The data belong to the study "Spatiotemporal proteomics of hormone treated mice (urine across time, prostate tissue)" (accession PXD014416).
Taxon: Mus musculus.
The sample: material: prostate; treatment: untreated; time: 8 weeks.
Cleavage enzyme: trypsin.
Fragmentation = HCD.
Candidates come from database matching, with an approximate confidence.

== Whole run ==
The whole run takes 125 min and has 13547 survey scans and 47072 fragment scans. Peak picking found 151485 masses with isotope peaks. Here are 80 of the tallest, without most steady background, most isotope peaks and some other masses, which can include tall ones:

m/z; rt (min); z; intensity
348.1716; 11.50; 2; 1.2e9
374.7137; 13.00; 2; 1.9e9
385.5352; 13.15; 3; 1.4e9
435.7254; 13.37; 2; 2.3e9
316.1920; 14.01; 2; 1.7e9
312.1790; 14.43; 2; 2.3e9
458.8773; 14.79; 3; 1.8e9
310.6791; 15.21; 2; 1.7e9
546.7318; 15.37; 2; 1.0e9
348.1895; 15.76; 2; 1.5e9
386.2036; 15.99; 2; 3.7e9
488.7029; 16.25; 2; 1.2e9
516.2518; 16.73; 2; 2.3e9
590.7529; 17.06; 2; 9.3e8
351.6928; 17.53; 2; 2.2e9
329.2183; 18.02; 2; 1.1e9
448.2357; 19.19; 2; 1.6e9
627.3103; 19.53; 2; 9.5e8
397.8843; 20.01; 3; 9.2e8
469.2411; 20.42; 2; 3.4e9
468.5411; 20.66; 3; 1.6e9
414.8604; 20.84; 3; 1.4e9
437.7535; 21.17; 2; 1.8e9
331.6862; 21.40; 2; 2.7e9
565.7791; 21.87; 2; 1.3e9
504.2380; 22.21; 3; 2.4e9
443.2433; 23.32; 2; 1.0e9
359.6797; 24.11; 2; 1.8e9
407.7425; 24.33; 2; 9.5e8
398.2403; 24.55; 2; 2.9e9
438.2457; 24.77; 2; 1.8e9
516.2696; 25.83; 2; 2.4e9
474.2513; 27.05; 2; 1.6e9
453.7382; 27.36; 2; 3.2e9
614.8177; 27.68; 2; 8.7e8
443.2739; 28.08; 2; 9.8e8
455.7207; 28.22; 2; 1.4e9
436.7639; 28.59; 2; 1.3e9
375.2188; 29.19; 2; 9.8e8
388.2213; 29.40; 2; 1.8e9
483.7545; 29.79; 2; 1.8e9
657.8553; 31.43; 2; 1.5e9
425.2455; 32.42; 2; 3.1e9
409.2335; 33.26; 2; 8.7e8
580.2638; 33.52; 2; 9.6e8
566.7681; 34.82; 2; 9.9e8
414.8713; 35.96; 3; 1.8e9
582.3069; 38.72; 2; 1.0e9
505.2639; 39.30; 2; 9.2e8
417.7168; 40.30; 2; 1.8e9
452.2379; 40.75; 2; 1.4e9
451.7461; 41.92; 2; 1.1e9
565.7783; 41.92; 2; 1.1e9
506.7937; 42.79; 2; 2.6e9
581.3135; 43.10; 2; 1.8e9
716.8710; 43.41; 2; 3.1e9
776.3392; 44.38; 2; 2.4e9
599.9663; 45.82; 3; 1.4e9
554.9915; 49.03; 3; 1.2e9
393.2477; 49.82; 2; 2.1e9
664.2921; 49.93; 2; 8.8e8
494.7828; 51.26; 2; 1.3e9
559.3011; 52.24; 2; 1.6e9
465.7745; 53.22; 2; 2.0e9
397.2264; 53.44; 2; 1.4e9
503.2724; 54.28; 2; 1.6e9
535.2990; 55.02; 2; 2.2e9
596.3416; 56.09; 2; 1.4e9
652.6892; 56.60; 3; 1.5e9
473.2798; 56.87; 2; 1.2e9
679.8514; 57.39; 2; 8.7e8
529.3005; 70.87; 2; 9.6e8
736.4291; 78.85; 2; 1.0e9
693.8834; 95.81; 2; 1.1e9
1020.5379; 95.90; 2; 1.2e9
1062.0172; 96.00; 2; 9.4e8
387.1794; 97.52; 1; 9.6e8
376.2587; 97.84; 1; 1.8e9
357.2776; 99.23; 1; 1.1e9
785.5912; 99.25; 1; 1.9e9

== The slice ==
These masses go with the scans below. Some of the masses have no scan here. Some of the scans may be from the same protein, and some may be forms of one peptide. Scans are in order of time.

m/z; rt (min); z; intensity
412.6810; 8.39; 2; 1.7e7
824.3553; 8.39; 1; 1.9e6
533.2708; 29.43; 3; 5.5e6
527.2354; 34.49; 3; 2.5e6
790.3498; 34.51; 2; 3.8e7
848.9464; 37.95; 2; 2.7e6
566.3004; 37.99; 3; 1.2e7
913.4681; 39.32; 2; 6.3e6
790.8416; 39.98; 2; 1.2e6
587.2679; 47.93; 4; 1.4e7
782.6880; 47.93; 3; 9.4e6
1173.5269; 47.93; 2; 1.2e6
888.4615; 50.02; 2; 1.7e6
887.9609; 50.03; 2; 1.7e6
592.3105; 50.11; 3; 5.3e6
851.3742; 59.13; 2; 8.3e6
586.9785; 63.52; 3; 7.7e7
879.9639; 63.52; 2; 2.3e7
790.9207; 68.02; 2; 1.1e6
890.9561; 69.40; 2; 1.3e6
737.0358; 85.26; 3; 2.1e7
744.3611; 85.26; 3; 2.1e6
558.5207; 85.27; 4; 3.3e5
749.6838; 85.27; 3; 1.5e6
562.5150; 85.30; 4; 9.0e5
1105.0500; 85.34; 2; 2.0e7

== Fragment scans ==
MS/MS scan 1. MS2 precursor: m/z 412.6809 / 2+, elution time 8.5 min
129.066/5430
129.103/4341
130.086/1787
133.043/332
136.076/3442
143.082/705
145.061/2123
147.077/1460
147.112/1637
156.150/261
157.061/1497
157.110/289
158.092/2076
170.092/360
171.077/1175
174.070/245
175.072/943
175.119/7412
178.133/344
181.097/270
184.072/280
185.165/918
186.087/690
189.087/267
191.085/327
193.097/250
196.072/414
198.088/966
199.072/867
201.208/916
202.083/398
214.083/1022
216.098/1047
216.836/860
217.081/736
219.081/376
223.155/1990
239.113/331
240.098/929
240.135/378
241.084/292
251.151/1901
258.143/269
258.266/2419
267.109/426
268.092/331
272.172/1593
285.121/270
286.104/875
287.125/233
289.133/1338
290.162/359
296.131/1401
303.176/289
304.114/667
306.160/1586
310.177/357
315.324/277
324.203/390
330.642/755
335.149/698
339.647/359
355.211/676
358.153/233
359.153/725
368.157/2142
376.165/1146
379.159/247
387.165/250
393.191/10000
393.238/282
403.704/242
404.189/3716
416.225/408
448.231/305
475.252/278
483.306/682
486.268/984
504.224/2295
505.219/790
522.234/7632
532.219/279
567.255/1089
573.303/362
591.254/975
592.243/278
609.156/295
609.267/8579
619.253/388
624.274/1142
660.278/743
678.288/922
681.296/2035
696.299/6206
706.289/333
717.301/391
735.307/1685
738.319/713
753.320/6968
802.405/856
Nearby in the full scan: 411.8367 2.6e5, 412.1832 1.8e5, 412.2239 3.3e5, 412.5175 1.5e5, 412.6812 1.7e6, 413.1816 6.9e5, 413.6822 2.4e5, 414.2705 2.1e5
Suggested sequence: AGSSESMR - secure, 99%
Protein: Complement C1r-B subcomponent (C1rb, Q8CFG9) (or a close relative)
Fragment ions: 175.119 is y1+, 306.160 is y2+, 393.191 is y3+, 522.234 is y4+, 609.267 is y5+, 696.299 is y6+, 753.320 is y7+, 129.066 is b2+, 216.098 is b3+, 157.110 is y1-H2O+, 158.092 is y1-NH3+, 289.133 is y2-NH3+, 376.165 is y3-NH3+, 504.224 is y4-H2O+, 591.254 is y5-H2O+, 592.243 is y5-NH3+, 296.131 is y5-H2O++, 678.288 is y6-H2O+, 339.647 is y6-H2O++, 735.307 is y7-H2O+, 368.157 is y7-H2O++, 198.088 is b3-H2O+, 285.121 is b4-H2O+, 145.061 is internal GS, 147.077 is internal SS-CO, 157.061 is internal SS-H2O, 175.072 is internal SS, 189.087 is internal SE-CO, 191.085 is internal SM-CO, 199.072 is internal SE-H2O, 217.081 is internal SE, 219.081 is internal SM, 286.104 is internal SSE-H2O, 304.114 is internal SSE

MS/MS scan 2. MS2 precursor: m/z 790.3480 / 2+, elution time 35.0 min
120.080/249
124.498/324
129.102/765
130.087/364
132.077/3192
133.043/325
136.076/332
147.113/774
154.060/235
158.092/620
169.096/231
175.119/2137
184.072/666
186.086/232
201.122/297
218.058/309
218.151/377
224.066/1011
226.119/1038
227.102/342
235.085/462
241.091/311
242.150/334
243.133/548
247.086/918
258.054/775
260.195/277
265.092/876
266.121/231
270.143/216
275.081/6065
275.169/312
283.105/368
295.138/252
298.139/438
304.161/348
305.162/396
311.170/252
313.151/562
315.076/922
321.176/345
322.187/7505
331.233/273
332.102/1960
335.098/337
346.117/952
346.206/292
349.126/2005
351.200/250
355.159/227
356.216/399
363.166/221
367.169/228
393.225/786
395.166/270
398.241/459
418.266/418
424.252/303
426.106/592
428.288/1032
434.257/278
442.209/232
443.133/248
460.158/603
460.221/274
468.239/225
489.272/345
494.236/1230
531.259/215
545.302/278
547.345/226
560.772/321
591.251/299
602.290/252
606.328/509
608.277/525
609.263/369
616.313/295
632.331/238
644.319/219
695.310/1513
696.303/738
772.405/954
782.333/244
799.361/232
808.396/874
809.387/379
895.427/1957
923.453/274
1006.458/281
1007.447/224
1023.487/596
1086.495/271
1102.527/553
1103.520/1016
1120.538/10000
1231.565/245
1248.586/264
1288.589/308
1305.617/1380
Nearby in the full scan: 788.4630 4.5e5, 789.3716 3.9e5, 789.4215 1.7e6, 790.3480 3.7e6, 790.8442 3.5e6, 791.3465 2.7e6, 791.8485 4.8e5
Suggested sequence: NC(+57.02)GQPQSLSNGDFR - secure, 99%
Protein: Complement C1r-B subcomponent (C1rb, Q8CFG9) (or a close relative)
Fragment ions: 175.119 is y1+, 322.187 is y2+, 494.236 is y4+, 608.277 is y5+, 695.310 is y6+, 808.396 is y7+, 895.427 is y8+, 1023.487 is y9+, 1120.538 is y10+, 560.772 is y10++, 1248.586 is y11+, 1305.617 is y12+, 275.081 is b2+, 332.102 is b3+, 460.158 is b4+, 158.092 is y1-NH3+, 305.162 is y2-NH3+, 591.251 is y5-NH3+, 1006.458 is y9-NH3+, 1102.527 is y10-H2O+, 1103.520 is y10-NH3+, 1231.565 is y11-NH3+, 1288.589 is y12-NH3+, 258.054 is b2-NH3+, 315.076 is b3-NH3+, 443.133 is b4-NH3+, 247.086 is a2+, 186.086 is internal GQ, 201.122 is internal SL, 218.058 is internal C(+57.02)G, 226.119 is internal QP, 295.138 is internal PQS-H2O, 313.151 is internal PQS, 346.117 is internal C(+57.02)GQ, 120.080 is imm. F, 133.043 is imm. C(cam)

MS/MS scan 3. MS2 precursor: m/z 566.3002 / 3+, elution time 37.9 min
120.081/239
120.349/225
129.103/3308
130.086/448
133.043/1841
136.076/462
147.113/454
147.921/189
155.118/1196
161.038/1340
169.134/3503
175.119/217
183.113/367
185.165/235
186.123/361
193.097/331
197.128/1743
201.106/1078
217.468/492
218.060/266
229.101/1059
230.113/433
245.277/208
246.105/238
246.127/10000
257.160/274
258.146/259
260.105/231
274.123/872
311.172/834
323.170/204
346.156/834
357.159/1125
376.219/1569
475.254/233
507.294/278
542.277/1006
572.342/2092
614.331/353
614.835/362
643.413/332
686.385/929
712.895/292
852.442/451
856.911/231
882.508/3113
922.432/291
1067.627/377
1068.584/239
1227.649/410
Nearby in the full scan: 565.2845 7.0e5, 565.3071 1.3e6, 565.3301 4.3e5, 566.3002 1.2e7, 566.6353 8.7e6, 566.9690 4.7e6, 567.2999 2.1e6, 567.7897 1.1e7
Suggested sequence: C(+57.02)LPVC(+57.02)GKPVNPVTQK - secure, 99%
Protein: Complement C1r-B subcomponent (C1rb, Q8CFG9) (or a close relative)
Fragment ions: 147.113 is y1+, 376.219 is y3+, 572.342 is y5+, 686.385 is y6+, 882.508 is y8+, 1067.627 is y10+, 1227.649 is y11+, 614.331 is y11++, 274.123 is b2+, 129.103 is y1-H2O+, 130.086 is y1-NH3+, 257.160 is y2-H2O+, 258.146 is y2-NH3+, 133.043 is a1+, 246.127 is a2+, 169.134 is internal PV-CO, 186.123 is internal GK, 197.128 is internal PV, 218.060 is internal C(+57.02)G, 230.113 is internal TQ, 260.105 is internal VC(+57.02), 311.172 is internal PVN, 346.156 is internal C(+57.02)GK, 357.159 is internal PVC(+57.02), 507.294 is internal PVNPV, 542.277 is internal PVC(+57.02)GK, 614.835 is y11++ iso1

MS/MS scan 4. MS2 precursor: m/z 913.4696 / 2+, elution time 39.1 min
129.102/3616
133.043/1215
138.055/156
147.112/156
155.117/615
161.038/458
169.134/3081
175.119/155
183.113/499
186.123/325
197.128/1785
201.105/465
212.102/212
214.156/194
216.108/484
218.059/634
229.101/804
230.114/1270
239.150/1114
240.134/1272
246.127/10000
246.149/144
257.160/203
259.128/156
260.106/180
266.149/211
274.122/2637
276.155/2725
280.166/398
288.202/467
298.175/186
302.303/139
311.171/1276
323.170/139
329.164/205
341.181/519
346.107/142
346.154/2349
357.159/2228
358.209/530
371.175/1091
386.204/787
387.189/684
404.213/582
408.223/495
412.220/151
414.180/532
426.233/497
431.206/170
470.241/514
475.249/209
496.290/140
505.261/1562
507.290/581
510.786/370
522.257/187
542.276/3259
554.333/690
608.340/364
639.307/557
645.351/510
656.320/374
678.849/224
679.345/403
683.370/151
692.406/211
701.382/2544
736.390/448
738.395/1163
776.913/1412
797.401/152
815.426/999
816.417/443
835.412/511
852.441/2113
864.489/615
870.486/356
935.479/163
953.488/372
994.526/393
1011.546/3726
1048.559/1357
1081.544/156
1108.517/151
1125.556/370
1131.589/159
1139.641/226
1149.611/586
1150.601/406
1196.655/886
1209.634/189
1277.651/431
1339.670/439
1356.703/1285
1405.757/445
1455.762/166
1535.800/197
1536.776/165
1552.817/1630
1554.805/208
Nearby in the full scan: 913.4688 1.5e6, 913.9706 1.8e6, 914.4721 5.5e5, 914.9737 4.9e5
Compared with scan 3, this peptide measures about 129.05 Da heavier. Recurring here: scan 3's b2+. Moved by the same mass: that scan's y1+ to 276.155 (y2+ here), y3+ to 505.261 (y4+ here), y5+ to 701.382 (y6+ here), y6+ to 815.426 (y7+ here), y8+ to 1011.546 (y9+ here).
Suggested sequence: C(+57.02)LPVC(+57.02)GKPVNPVTQKE - secure, 99%
Protein: Complement C1r-B subcomponent (C1rb, Q8CFG9) (or a close relative)
Fragment ions: 276.155 is y2+, 404.213 is y3+, 505.261 is y4+, 701.382 is y6+, 815.426 is y7+, 1011.546 is y9+, 1139.641 is y10+, 1196.655 is y11+, 1356.703 is y12+, 678.849 is y12++, 1455.762 is y13+, 1552.817 is y14+, 776.913 is y14++, 274.122 is b2+, 371.175 is b3+, 470.241 is b4+, 1125.556 is b10+, 259.128 is y2-NH3+, 386.204 is y3-H2O+, 387.189 is y3-NH3+, 683.370 is y6-H2O+, 994.526 is y9-NH3+, 1339.670 is y12-NH3+, 1535.800 is y14-NH3+, 1108.517 is b10-NH3+, 133.043 is a1+, 246.127 is a2+, 169.134 is internal PV-CO, 186.123 is internal GK, 197.128 is internal PV, 212.102 is internal NP, 218.059 is internal C(+57.02)G, 230.114 is internal TQ, 257.160 is internal QK, 260.106 is internal VC(+57.02), 280.166 is internal PVT-H2O, 298.175 is internal PVT, 311.171 is internal PVN, 346.154 is internal C(+57.02)GK, 357.159 is internal PVC(+57.02), 358.209 is internal TQK, 408.223 is internal PVNP, 412.220 is internal NPVT, 414.180 is internal PVC(+57.02)G, 426.233 is internal PVTQ, 507.290 is internal PVNPV, 542.276 is internal PVC(+57.02)GK, 554.333 is internal PVTQK, 608.340 is internal PVNPVT

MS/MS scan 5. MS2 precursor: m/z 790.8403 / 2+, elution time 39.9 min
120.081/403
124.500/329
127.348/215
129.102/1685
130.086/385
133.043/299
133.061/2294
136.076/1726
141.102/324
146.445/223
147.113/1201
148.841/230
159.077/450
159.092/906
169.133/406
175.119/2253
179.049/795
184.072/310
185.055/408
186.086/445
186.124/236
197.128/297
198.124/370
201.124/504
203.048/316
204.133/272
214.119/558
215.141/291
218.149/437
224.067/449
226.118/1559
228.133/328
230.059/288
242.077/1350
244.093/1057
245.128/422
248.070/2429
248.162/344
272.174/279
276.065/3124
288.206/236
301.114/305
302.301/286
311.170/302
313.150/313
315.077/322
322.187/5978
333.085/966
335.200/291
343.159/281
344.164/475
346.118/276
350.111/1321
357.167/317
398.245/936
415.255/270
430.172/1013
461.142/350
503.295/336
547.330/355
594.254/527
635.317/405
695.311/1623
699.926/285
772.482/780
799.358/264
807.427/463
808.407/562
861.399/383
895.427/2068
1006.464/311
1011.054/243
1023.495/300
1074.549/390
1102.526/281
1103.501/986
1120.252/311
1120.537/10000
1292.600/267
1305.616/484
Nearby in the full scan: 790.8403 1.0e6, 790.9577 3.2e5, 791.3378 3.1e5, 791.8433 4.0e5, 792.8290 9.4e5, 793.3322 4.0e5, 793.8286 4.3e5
Compared with scan 2, the neutral mass is about 0.98 Da heavier. Recurring here: that scan's y1+, y2+, y6+, y8+, y9+, y10+ and y12+. Moved by the same mass: scan 2's b2+ to 276.065, b3+ to 333.085, b4+ to 461.142.
Suggested sequence: N(+0.98)C(+57.02)GQPQSLSNGDFR - secure, 99%
Protein: Complement C1r-B subcomponent (C1rb, Q8CFG9) (or a close relative)
Fragment ions: 175.119 is y1+, 322.187 is y2+, 695.311 is y6+, 895.427 is y8+, 1023.495 is y9+, 1120.537 is y10+, 1305.616 is y12+, 276.065 is b2+, 333.085 is b3+, 461.142 is b4+, 1006.464 is y9-NH3+, 1102.526 is y10-H2O+, 315.077 is b3-H2O+, 248.070 is a2+, 186.086 is internal GQ, 198.124 is internal QP-CO, 201.124 is internal SL, 226.118 is internal QP, 313.150 is internal PQS, 346.118 is internal C(+57.02)GQ, 120.081 is imm. F, 133.043 is imm. C(cam)

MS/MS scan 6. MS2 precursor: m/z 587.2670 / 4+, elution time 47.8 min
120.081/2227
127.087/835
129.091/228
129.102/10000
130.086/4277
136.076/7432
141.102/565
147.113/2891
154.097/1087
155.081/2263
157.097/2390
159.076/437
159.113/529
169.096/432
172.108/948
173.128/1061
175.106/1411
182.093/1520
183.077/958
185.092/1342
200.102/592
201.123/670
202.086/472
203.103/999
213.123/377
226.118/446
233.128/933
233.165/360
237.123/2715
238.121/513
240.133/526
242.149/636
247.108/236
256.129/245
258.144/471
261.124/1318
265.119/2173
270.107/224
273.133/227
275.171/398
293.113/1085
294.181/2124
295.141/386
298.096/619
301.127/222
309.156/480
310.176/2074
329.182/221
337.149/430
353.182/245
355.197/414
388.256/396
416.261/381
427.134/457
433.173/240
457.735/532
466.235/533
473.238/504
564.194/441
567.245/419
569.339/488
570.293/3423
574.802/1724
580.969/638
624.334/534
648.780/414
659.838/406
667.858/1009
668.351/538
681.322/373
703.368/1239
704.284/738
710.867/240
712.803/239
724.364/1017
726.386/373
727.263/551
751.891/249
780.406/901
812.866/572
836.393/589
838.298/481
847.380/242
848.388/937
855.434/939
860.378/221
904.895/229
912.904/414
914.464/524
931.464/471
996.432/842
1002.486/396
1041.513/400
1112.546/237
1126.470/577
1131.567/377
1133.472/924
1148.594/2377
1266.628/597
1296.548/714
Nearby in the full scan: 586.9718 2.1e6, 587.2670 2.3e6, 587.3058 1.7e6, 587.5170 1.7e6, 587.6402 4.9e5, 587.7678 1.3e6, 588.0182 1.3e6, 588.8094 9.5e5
Suggested sequence: GVTTYEASIQYHC(+57.02)HEPYYK - secure, 99%
Protein: Complement C1r-B subcomponent (C1rb, Q8CFG9) (or a close relative)
Fragment ions: 147.113 is y1+, 310.176 is y2+, 473.238 is y3+, 237.123 is y3++, 570.293 is y4+, 836.393 is y6+, 996.432 is y7+, 1133.472 is y8+, 567.245 is y8++, 1296.548 is y9+, 648.780 is y9++, 712.803 is y10++, 812.866 is y12++, 848.388 is y13++, 912.904 is y14++, 157.097 is b2+, 258.144 is b3+, 130.086 is y1-NH3+, 681.322 is y5-H2O+, 704.284 is y10-NH3++, 240.133 is b3-H2O+, 129.102 is a2+, 159.076 is internal AS, 173.128 is internal VT-CO, 175.106 is internal TT-CO, 185.092 is internal TT-H2O, 201.123 is internal VT, 203.103 is internal TT, 233.128 is internal PY-CO, 242.149 is internal IQ, 247.108 is internal TY-H2O, 261.124 is internal PY, 265.119 is internal TY, 273.133 is internal YH-CO, 293.113 is internal YE, 298.096 is internal HC(+57.02), 301.127 is internal YH, 329.182 is internal SIQ, 564.194 is internal HC(+57.02)HE, 136.076 is imm. Y

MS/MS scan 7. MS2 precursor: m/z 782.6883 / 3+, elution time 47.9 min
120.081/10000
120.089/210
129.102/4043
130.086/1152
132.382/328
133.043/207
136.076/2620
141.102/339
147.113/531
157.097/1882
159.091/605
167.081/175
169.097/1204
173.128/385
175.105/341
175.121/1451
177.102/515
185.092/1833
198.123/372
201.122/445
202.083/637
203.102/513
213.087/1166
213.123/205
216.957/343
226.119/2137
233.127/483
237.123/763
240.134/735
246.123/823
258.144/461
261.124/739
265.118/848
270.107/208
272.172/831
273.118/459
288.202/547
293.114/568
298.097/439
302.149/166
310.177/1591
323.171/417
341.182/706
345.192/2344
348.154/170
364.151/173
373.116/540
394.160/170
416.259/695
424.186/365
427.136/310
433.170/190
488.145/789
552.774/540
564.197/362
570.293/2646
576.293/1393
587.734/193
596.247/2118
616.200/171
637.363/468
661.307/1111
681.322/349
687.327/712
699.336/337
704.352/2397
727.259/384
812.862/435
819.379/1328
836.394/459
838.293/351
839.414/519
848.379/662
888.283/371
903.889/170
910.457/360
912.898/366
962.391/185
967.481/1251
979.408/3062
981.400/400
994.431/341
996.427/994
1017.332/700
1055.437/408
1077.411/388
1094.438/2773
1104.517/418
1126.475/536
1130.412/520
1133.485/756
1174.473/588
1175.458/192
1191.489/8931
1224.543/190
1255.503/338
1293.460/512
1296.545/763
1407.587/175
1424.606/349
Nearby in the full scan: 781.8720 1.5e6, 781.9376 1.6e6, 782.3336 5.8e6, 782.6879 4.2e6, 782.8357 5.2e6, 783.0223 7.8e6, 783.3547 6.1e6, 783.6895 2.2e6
Same neutral mass as scan 6, in a different charge state and at about the same time. The peaks in common include that scan's y4+, y6+, y7+, y8+, y9+, y12++, y13++ and y14++.
Suggested sequence: GVTTYEASIQYHC(+57.02)HEPYYK - secure, 99%
Protein: Complement C1r-B subcomponent (C1rb, Q8CFG9) (or a close relative)
Fragment ions: 147.113 is y1+, 310.177 is y2+, 237.123 is y3++, 570.293 is y4+, 699.336 is y5+, 836.394 is y6+, 996.427 is y7+, 1133.485 is y8+, 1296.545 is y9+, 1424.606 is y10+, 812.862 is y12++, 848.379 is y13++, 912.898 is y14++, 994.431 is y15++, 157.097 is b2+, 258.144 is b3+, 130.086 is y1-NH3+, 681.322 is y5-H2O+, 819.379 is y6-NH3+, 979.408 is y7-NH3+, 1407.587 is y10-NH3+, 903.889 is y14-H2O++, 240.134 is b3-H2O+, 341.182 is b4-H2O+, 129.102 is a2+, 364.151 is internal YEA, 394.160 is internal TYE, 424.186 is internal PYY, 427.136 is internal C(+57.02)HE, 564.197 is internal HC(+57.02)HE, 133.043 is imm. C(cam), 136.076 is imm. Y

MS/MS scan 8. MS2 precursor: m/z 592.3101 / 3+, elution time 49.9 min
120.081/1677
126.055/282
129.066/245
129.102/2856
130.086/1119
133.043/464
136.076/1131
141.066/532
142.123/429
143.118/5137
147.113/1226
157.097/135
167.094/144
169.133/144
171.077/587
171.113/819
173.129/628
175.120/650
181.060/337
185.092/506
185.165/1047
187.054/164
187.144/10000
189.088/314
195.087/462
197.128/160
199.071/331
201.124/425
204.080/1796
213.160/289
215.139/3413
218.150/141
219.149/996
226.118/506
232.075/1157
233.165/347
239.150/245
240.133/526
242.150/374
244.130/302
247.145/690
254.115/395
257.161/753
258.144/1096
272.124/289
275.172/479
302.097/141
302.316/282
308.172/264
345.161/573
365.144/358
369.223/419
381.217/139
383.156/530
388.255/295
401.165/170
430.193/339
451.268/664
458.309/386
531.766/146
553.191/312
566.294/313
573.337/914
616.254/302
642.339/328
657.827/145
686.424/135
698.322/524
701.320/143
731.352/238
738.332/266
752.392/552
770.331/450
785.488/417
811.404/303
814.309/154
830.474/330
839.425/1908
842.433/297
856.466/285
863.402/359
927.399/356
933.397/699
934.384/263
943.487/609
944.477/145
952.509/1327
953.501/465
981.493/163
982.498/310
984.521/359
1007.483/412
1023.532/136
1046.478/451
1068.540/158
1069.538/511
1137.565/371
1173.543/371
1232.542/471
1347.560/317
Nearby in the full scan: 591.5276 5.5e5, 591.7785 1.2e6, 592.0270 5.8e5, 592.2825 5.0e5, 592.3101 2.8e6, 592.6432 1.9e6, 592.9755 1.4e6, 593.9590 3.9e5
Suggested sequence: TLVFLGHTNM(+15.99)EQIQK - secure, 99%
Protein: Complement C1r-B subcomponent (C1rb, Q8CFG9)
Fragment ions: 147.113 is y1+, 275.172 is y2+, 388.255 is y3+, 1007.483 is y8+, 657.827 is y11++, 215.139 is b2+, 129.102 is y1-H2O+, 130.086 is y1-NH3+, 257.161 is y2-H2O+, 258.144 is y2-NH3+, 842.433 is y7-CH4SO+, 943.487 is y8-CH4SO+, 1137.565 is y10-CH4SO+, 197.128 is b2-H2O+, 187.144 is a2+, 308.172 is internal LGH, 120.081 is imm. F

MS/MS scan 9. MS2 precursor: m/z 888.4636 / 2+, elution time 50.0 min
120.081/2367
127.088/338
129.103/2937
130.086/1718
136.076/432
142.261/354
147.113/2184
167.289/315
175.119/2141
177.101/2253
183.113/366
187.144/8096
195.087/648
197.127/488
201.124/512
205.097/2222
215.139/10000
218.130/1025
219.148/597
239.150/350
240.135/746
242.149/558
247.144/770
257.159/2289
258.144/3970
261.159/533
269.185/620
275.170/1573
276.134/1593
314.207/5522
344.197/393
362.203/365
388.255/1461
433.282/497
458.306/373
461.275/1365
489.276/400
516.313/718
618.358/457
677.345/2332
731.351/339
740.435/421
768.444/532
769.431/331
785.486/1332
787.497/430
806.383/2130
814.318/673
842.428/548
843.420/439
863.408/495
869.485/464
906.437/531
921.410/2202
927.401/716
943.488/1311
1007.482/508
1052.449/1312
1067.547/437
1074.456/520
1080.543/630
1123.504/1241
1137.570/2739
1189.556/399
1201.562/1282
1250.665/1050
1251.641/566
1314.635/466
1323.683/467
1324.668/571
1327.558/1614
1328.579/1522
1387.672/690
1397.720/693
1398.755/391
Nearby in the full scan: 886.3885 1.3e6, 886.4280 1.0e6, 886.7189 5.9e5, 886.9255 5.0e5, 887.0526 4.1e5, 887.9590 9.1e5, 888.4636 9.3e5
Suggested sequence: TLVFLGHTNM(+15.99)EQIQK at M+1 - secure, 99%
Protein: Complement C1r-B subcomponent (C1rb, Q8CFG9)
Fragment ions: 147.113 is y1+, 275.170 is y2+, 388.255 is y3+, 516.313 is y4+, 906.437 is y7+, 1007.482 is y8+, 1201.562 is y10+, 1314.635 is y11+, 731.351 is y12++, 215.139 is b2+, 314.207 is b3+, 461.275 is b4+, 768.444 is b7+, 869.485 is b8+, 1387.672 is b12+, 129.103 is y1-H2O+, 130.086 is y1-NH3+, 257.159 is y2-H2O+, 258.144 is y2-NH3+, 943.488 is y8-CH4SO+, 1080.543 is y9-CH4SO+, 1137.570 is y10-CH4SO+, 1397.720 is y12-CH4SO+, 197.127 is b2-H2O+, 187.144 is a2+, 433.282 is a4+, 195.087 is internal GH, 219.148 is internal VF-CO, 242.149 is internal QI, 247.144 is internal VF, 261.159 is internal FL, 120.081 is imm. F

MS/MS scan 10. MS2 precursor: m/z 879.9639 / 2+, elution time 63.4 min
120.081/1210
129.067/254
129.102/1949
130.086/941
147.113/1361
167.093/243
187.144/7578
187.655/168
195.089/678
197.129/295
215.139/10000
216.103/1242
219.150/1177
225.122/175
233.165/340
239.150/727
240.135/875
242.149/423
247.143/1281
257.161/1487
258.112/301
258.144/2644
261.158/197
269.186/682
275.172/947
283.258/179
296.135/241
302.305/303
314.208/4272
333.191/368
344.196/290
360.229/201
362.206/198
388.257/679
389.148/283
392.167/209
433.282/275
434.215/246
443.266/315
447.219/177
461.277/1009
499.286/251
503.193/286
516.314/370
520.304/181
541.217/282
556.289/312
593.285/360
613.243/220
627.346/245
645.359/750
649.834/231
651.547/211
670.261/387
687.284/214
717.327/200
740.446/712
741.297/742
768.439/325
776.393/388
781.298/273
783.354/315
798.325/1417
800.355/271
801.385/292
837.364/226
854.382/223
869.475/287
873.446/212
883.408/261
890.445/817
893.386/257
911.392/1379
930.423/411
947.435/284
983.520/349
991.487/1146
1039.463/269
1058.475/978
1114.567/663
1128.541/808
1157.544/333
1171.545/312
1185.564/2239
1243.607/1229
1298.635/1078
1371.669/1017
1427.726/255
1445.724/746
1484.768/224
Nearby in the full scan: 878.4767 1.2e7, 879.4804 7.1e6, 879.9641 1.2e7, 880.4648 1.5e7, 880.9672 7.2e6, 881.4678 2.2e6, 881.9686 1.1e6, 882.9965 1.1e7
Against scan 8, the neutral mass is about 16.00 Da lighter. The peaks in common include that scan's b2+, y1+, y2+ and y3+. Moved by the same mass, divided by the ion's charge: that scan's y8+ to 991.487, y11++ to 649.834.
Suggested sequence: TLVFLGHTNMEQIQK - secure, 99%
Protein: Complement C1r-B subcomponent (C1rb, Q8CFG9)
Fragment ions: 147.113 is y1+, 275.172 is y2+, 388.257 is y3+, 516.314 is y4+, 645.359 is y5+, 776.393 is y6+, 890.445 is y7+, 991.487 is y8+, 1128.541 is y9+, 1185.564 is y10+, 593.285 is y10++, 1298.635 is y11+, 649.834 is y11++, 1445.724 is y12+, 215.139 is b2+, 314.208 is b3+, 461.277 is b4+, 768.439 is b7+, 869.475 is b8+, 983.520 is b9+, 1114.567 is b10+, 1243.607 is b11+, 1371.669 is b12+, 1484.768 is b13+, 129.102 is y1-H2O+, 130.086 is y1-NH3+, 257.161 is y2-H2O+, 258.144 is y2-NH3+, 499.286 is y4-NH3+, 627.346 is y5-H2O+, 1427.726 is y12-H2O+, 197.129 is b2-H2O+, 443.266 is b4-H2O+, 187.144 is a2+, 433.282 is a4+, 740.446 is a7+, 167.093 is internal GH-CO, 195.089 is internal GH, 219.150 is internal VF-CO, 233.165 is internal FL-CO, 242.149 is internal QI, 247.143 is internal VF, 261.158 is internal FL, 296.135 is internal GHT, 360.229 is internal LVF, 389.148 is internal MEQ, 503.193 is internal NMEQ, 120.081 is imm. F

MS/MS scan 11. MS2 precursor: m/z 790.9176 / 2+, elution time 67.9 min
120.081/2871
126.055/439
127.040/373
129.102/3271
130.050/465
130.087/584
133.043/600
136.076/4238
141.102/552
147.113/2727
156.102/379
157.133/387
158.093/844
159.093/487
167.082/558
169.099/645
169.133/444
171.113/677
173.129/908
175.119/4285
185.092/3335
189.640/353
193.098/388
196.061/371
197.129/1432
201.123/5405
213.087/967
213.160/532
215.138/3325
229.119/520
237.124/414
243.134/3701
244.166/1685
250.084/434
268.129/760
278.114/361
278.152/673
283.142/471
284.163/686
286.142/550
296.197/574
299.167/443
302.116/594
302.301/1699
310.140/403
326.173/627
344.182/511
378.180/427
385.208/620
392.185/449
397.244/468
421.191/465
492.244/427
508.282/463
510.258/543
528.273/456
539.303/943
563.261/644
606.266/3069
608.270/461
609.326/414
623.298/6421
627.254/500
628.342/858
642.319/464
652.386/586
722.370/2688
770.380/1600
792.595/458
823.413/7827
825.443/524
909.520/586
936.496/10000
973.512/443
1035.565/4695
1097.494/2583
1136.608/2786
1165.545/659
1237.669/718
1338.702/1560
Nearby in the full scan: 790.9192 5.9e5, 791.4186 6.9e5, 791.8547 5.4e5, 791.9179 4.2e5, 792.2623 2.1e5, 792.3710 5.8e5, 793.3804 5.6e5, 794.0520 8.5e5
Suggested sequence: LETTTVITVPMGYR - secure, 99%
Protein: Complement C1r-B subcomponent (C1rb, Q8CFG9) (or a close relative)
Fragment ions: 175.119 is y1+, 623.298 is y5+, 722.370 is y6+, 823.413 is y7+, 936.496 is y8+, 1035.565 is y9+, 1136.608 is y10+, 1237.669 is y11+, 1338.702 is y12+, 243.134 is b2+, 344.182 is b3+, 158.093 is y1-NH3+, 378.180 is y3-NH3+, 606.266 is y5-NH3+, 326.173 is b3-H2O+, 528.273 is b5-H2O+, 215.138 is a2+, 169.133 is internal VP-CO, 173.129 is internal TV-CO, 197.129 is internal VP, 201.123 is internal TV, 213.160 is internal VI, 136.076 is imm. Y

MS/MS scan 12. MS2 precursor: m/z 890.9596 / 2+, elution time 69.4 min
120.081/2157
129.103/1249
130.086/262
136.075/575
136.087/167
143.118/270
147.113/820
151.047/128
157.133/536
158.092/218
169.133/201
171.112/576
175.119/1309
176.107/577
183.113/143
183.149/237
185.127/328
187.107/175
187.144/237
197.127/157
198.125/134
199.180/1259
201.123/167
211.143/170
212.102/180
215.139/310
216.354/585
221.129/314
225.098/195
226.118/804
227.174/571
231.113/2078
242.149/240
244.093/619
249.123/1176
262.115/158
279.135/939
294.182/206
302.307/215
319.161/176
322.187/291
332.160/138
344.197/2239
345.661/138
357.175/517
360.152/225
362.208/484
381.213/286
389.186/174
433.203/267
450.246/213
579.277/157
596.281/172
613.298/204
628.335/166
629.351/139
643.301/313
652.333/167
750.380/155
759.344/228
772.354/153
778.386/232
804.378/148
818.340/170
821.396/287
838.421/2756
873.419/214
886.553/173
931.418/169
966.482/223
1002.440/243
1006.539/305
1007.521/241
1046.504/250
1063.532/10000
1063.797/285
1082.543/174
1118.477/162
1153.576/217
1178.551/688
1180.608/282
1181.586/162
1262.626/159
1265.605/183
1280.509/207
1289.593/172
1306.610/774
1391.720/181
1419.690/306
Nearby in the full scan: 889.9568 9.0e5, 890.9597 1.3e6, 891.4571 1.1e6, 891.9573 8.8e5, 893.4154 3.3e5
Suggested sequence: FTIIQDPQPQYQFR - probable, 90%
Protein: Complement C1r-B subcomponent (C1rb, Q8CFG9) (or a close relative)
Fragment ions: 175.119 is y1+, 322.187 is y2+, 450.246 is y3+, 613.298 is y4+, 838.421 is y6+, 966.482 is y7+, 1063.532 is y8+, 1178.551 is y9+, 1306.610 is y10+, 1419.690 is y11+, 249.123 is b2+, 362.208 is b3+, 158.092 is y1-NH3+, 596.281 is y4-NH3+, 821.396 is y6-NH3+, 1046.504 is y8-NH3+, 1289.593 is y10-NH3+, 231.113 is b2-H2O+, 344.197 is b3-H2O+, 221.129 is a2+, 187.144 is internal TI-CO, 197.127 is internal TI-H2O, 198.125 is internal PQ-CO, 199.180 is internal II-CO, 215.139 is internal TI, 226.118 is internal PQ, 227.174 is internal II, 242.149 is internal IQ, 244.093 is internal QD, 357.175 is internal IQD, 120.081 is imm. F, 136.075 is imm. Y

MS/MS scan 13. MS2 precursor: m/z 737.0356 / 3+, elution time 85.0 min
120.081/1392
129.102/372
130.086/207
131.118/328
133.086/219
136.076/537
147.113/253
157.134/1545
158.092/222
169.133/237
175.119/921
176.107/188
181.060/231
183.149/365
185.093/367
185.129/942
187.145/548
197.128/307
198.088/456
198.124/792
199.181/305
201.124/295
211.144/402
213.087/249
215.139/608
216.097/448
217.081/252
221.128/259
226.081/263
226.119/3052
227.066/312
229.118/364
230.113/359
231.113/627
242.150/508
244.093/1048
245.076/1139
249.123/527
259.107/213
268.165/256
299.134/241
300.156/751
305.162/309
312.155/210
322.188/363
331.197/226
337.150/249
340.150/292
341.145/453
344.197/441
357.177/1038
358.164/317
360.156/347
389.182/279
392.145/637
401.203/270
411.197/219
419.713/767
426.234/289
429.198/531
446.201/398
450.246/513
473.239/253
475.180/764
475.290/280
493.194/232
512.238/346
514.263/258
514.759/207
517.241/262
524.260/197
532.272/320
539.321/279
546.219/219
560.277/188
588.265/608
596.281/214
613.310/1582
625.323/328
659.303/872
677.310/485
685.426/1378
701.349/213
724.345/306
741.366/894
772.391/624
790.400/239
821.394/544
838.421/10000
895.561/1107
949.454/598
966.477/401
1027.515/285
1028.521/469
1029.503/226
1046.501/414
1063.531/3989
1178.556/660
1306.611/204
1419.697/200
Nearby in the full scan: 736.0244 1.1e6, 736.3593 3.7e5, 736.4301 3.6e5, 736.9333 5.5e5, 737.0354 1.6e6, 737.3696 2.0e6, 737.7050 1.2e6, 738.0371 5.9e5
Compared with scan 12, the neutral mass is about 428.18 Da heavier. Recurring here: that scan's y3+, y4+, y6+, y7+, y8+, y9+, y10+ and y11+. Shifted by that mass: that scan's b2+ to 677.310 (b6+ here), b3+ to 790.400 (b7+ here).
Suggested sequence: ALDEFTIIQDPQPQYQFR - secure, 99%
Protein: Complement C1r-B subcomponent (C1rb, Q8CFG9) (or a close relative)
Fragment ions: 175.119 is y1+, 322.188 is y2+, 450.246 is y3+, 613.310 is y4+, 741.366 is y5+, 838.421 is y6+, 419.713 is y6++, 966.477 is y7+, 1063.531 is y8+, 532.272 is y8++, 1178.556 is y9+, 1306.611 is y10+, 1419.697 is y11+, 185.129 is b2+, 300.156 is b3+, 429.198 is b4+, 677.310 is b6+, 790.400 is b7+, 158.092 is y1-NH3+, 305.162 is y2-NH3+, 596.281 is y4-NH3+, 724.345 is y5-NH3+, 821.394 is y6-NH3+, 411.197 is y6-NH3++, 949.454 is y7-NH3+, 1046.501 is y8-NH3+, 701.349 is y11-H2O++, 659.303 is b6-H2O+, 772.391 is b7-H2O+, 157.134 is a2+, 401.203 is a4+, 185.093 is internal DP-CO, 187.145 is internal TI-CO, 197.128 is internal TI-H2O, 198.124 is internal PQ-CO, 201.124 is internal LD-CO, 213.087 is internal DP, 215.139 is internal TI, 216.097 is internal QD-CO, 217.081 is internal DE-CO, 221.128 is internal FT-CO, 226.119 is internal PQ, 227.066 is internal DE-H2O, 229.118 is internal LD, 231.113 is internal FT-H2O, 242.150 is internal IQ, 244.093 is internal QD, 245.076 is internal DE, 249.123 is internal FT, 340.150 is internal LDE-H2O, 341.145 is internal QDP, 357.177 is internal IQD, 358.164 is internal LDE, 389.182 is internal PQY, 392.145 is internal DEF, 475.290 is internal FTII, 493.194 is internal DEFT, 517.241 is internal QPQY, 120.081 is imm. F, 136.076 is imm. Y

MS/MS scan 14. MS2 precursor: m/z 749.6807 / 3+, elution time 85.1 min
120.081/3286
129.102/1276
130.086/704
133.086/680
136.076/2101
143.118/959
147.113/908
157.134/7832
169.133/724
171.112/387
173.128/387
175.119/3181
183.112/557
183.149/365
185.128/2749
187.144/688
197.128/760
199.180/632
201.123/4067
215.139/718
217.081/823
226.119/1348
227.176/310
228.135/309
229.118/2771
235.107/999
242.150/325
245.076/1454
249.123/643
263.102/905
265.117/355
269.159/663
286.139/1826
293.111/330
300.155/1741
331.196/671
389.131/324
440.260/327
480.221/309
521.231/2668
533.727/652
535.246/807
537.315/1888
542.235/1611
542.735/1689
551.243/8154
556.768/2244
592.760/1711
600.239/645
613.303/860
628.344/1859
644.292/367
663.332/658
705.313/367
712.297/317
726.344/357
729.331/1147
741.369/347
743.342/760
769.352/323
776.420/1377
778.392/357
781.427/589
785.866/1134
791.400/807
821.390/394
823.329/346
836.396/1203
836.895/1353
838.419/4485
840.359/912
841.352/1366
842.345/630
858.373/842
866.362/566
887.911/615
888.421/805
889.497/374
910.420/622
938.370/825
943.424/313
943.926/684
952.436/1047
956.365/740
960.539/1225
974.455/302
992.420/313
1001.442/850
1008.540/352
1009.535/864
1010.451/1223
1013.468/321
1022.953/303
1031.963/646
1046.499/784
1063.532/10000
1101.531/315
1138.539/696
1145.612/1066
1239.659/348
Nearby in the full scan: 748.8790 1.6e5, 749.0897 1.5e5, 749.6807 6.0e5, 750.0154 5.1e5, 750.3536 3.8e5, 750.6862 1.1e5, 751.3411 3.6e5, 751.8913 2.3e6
Against scan 13, this peptide measures about 37.94 Da heavier. Shared peaks include scan 13's b2+, b3+, y1+, y4+, y5+, y6+ and y8+.
Suggested sequence: ALDEFTIIQDPQPQYQFR, carrying a calcium ion in place of two protons (+37.947 Da) at an undetermined site - probable, 90%
Protein: Complement C1r-B subcomponent (C1rb, Q8CFG9) (or a close relative)
Fragment ions: 175.119 is y1+, 613.303 is y4+, 741.369 is y5+, 838.419 is y6+, 1063.532 is y8+, 729.331 is y11++, 785.866 is y12++, 836.396 is y13++, 974.455 is y15++, 1031.963 is y16++, 185.128 is b2+, 300.155 is b3+, 821.390 is y6-NH3+, 1046.499 is y8-NH3+, 600.239 is y9-NH3++, 1022.953 is y16-H2O++, 157.134 is a2+, 120.081 is imm. F, 136.076 is imm. Y, 836.895 is y13++ iso1

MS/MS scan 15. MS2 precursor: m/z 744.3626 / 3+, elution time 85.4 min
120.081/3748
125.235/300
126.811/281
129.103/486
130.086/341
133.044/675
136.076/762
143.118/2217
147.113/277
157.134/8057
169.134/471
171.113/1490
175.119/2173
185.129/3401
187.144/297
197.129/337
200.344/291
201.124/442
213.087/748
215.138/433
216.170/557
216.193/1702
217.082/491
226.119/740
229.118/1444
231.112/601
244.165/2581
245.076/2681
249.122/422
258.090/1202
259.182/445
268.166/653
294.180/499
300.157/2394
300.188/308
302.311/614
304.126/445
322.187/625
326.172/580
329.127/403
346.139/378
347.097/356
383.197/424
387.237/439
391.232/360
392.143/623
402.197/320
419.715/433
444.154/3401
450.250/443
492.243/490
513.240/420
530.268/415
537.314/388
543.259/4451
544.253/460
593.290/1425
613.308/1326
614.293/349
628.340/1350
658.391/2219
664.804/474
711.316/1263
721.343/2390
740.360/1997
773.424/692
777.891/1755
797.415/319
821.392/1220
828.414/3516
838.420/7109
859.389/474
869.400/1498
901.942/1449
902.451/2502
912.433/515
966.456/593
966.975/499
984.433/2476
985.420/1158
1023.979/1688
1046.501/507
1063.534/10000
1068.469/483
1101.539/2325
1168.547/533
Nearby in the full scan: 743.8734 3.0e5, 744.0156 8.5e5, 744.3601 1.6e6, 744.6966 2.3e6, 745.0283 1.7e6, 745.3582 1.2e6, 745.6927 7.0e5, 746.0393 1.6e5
Against scan 13, this peptide measures about 21.98 Da heavier. The peaks in common include scan 13's b3+, y1+, y2+, y3+, y4+, y6+, y6++ and y8+.
Suggested sequence: ALDEFTIIQDPQPQYQFR with a sodium ion in place of a proton (+21.982 Da); the site is not settled - probable, 90%
Protein: Complement C1r-B subcomponent (C1rb, Q8CFG9) (or a close relative)
Fragment ions: 175.119 is y1+, 322.187 is y2+, 450.250 is y3+, 613.308 is y4+, 838.420 is y6+, 419.715 is y6++, 1063.534 is y8+, 664.804 is y10++, 721.343 is y11++, 777.891 is y12++, 828.414 is y13++, 901.942 is y14++, 966.456 is y15++, 1023.979 is y16++, 185.129 is b2+, 300.157 is b3+, 1168.547 is b10+, 821.392 is y6-NH3+, 1046.501 is y8-NH3+, 157.134 is a2+, 187.144 is internal TI-CO, 197.129 is internal TI-H2O, 201.124 is internal LD-CO, 215.138 is internal TI, 217.082 is internal DE-CO, 226.119 is internal PQ, 229.118 is internal LD, 231.112 is internal FT-H2O, 245.076 is internal DE, 249.122 is internal FT, 392.143 is internal DEF, 492.243 is internal IIQD(+21.98), 614.293 is internal PQPQY, 120.081 is imm. F, 136.076 is imm. Y, 902.451 is y14++ iso1

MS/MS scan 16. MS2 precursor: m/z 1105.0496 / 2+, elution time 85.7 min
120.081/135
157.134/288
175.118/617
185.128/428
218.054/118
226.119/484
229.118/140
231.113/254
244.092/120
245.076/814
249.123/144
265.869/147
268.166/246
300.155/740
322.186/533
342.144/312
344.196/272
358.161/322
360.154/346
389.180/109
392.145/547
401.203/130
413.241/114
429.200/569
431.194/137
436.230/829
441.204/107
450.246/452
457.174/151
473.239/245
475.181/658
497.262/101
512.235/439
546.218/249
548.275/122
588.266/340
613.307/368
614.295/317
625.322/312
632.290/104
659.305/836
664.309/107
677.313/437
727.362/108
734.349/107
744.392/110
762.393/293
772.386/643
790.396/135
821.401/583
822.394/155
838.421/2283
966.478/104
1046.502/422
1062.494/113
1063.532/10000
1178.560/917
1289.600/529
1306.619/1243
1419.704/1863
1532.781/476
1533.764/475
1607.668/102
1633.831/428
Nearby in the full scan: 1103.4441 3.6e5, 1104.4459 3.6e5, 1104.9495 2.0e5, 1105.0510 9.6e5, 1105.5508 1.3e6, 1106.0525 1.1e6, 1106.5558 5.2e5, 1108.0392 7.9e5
Same neutral mass as scan 13, in a different charge state. Shared peaks include that scan's y3+, y4+, y6+, y7+, y8+, y9+, y10+ and y11+.
Suggested sequence: ALDEFTIIQDPQPQYQFR - secure, 99%
Protein: Complement C1r-B subcomponent (C1rb, Q8CFG9) (or a close relative)
Fragment ions: 175.118 is y1+, 322.186 is y2+, 450.246 is y3+, 613.307 is y4+, 838.421 is y6+, 966.478 is y7+, 1063.532 is y8+, 1178.560 is y9+, 1306.619 is y10+, 1419.704 is y11+, 1532.781 is y12+, 1633.831 is y13+, 185.128 is b2+, 300.155 is b3+, 429.200 is b4+, 677.313 is b6+, 790.396 is b7+, 821.401 is y6-NH3+, 1046.502 is y8-NH3+, 1289.600 is y10-NH3+, 659.305 is b6-H2O+, 772.386 is b7-H2O+, 157.134 is a2+, 401.203 is a4+, 226.119 is internal PQ, 229.118 is internal LD, 231.113 is internal FT-H2O, 244.092 is internal QD, 245.076 is internal DE, 249.123 is internal FT, 358.161 is internal LDE, 389.180 is internal PQY, 392.145 is internal DEF, 614.295 is internal PQPQY, 664.309 is internal PQYQF, 120.081 is imm. F

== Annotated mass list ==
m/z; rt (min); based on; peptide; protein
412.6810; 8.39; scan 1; AGSSESMR; C1rb (or a close relative)
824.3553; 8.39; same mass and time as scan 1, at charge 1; AGSSESMR; C1rb (or a close relative)
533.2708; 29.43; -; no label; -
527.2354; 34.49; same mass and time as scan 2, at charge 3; NC(+57.02)GQPQSLSNGDFR; C1rb (or a close relative)
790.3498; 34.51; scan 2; NC(+57.02)GQPQSLSNGDFR; C1rb (or a close relative)
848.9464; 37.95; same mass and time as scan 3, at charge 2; C(+57.02)LPVC(+57.02)GKPVNPVTQK; C1rb (or a close relative)
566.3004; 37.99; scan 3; C(+57.02)LPVC(+57.02)GKPVNPVTQK; C1rb (or a close relative)
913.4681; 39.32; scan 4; C(+57.02)LPVC(+57.02)GKPVNPVTQKE; C1rb (or a close relative)
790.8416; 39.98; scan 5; N(+0.98)C(+57.02)GQPQSLSNGDFR; C1rb (or a close relative)
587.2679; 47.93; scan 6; GVTTYEASIQYHC(+57.02)HEPYYK; C1rb (or a close relative)
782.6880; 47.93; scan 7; GVTTYEASIQYHC(+57.02)HEPYYK; C1rb (or a close relative)
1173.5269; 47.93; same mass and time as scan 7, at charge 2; GVTTYEASIQYHC(+57.02)HEPYYK; C1rb (or a close relative)
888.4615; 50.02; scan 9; TLVFLGHTNM(+15.99)EQIQK at M+1; C1rb
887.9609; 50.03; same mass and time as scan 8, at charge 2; TLVFLGHTNM(+15.99)EQIQK; C1rb
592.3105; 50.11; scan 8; TLVFLGHTNM(+15.99)EQIQK; C1rb
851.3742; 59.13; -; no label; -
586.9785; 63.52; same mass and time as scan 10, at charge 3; TLVFLGHTNMEQIQK; C1rb
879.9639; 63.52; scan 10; TLVFLGHTNMEQIQK; C1rb
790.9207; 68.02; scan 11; LETTTVITVPMGYR; C1rb (or a close relative)
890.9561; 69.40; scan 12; FTIIQDPQPQYQFR; C1rb (or a close relative)
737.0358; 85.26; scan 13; ALDEFTIIQDPQPQYQFR; C1rb (or a close relative)
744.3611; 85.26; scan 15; ALDEFTIIQDPQPQYQFR and a sodium ion in place of a proton (+21.982 Da), position not fixed by the fragments; C1rb (or a close relative)
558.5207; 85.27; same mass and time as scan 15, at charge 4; ALDEFTIIQDPQPQYQFR, carrying a sodium ion in place of a proton (+21.982 Da) at an undetermined site; C1rb (or a close relative)
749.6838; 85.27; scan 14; ALDEFTIIQDPQPQYQFR and a calcium ion in place of two protons (+37.947 Da), position not fixed by the fragments; C1rb (or a close relative)
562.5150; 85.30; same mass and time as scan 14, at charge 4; ALDEFTIIQDPQPQYQFR, carrying a calcium ion in place of two protons (+37.947 Da) at an undetermined site; C1rb (or a close relative)
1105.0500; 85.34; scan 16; ALDEFTIIQDPQPQYQFR; C1rb (or a close relative)

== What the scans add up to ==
- Scans 1, 2, 3, 4, 5, 6, 7, 8, 9, 10, 11, 12, 13, 14, 15 and 16: 9 peptides of Complement C1r-B subcomponent (C1rb, Q8CFG9). These scans cover residues 41-54, 313-330, 374-387, 393-411, 416-423, 446-461 and 518-532 of its 706 residues. 8 of the peptides could also come from a close relative.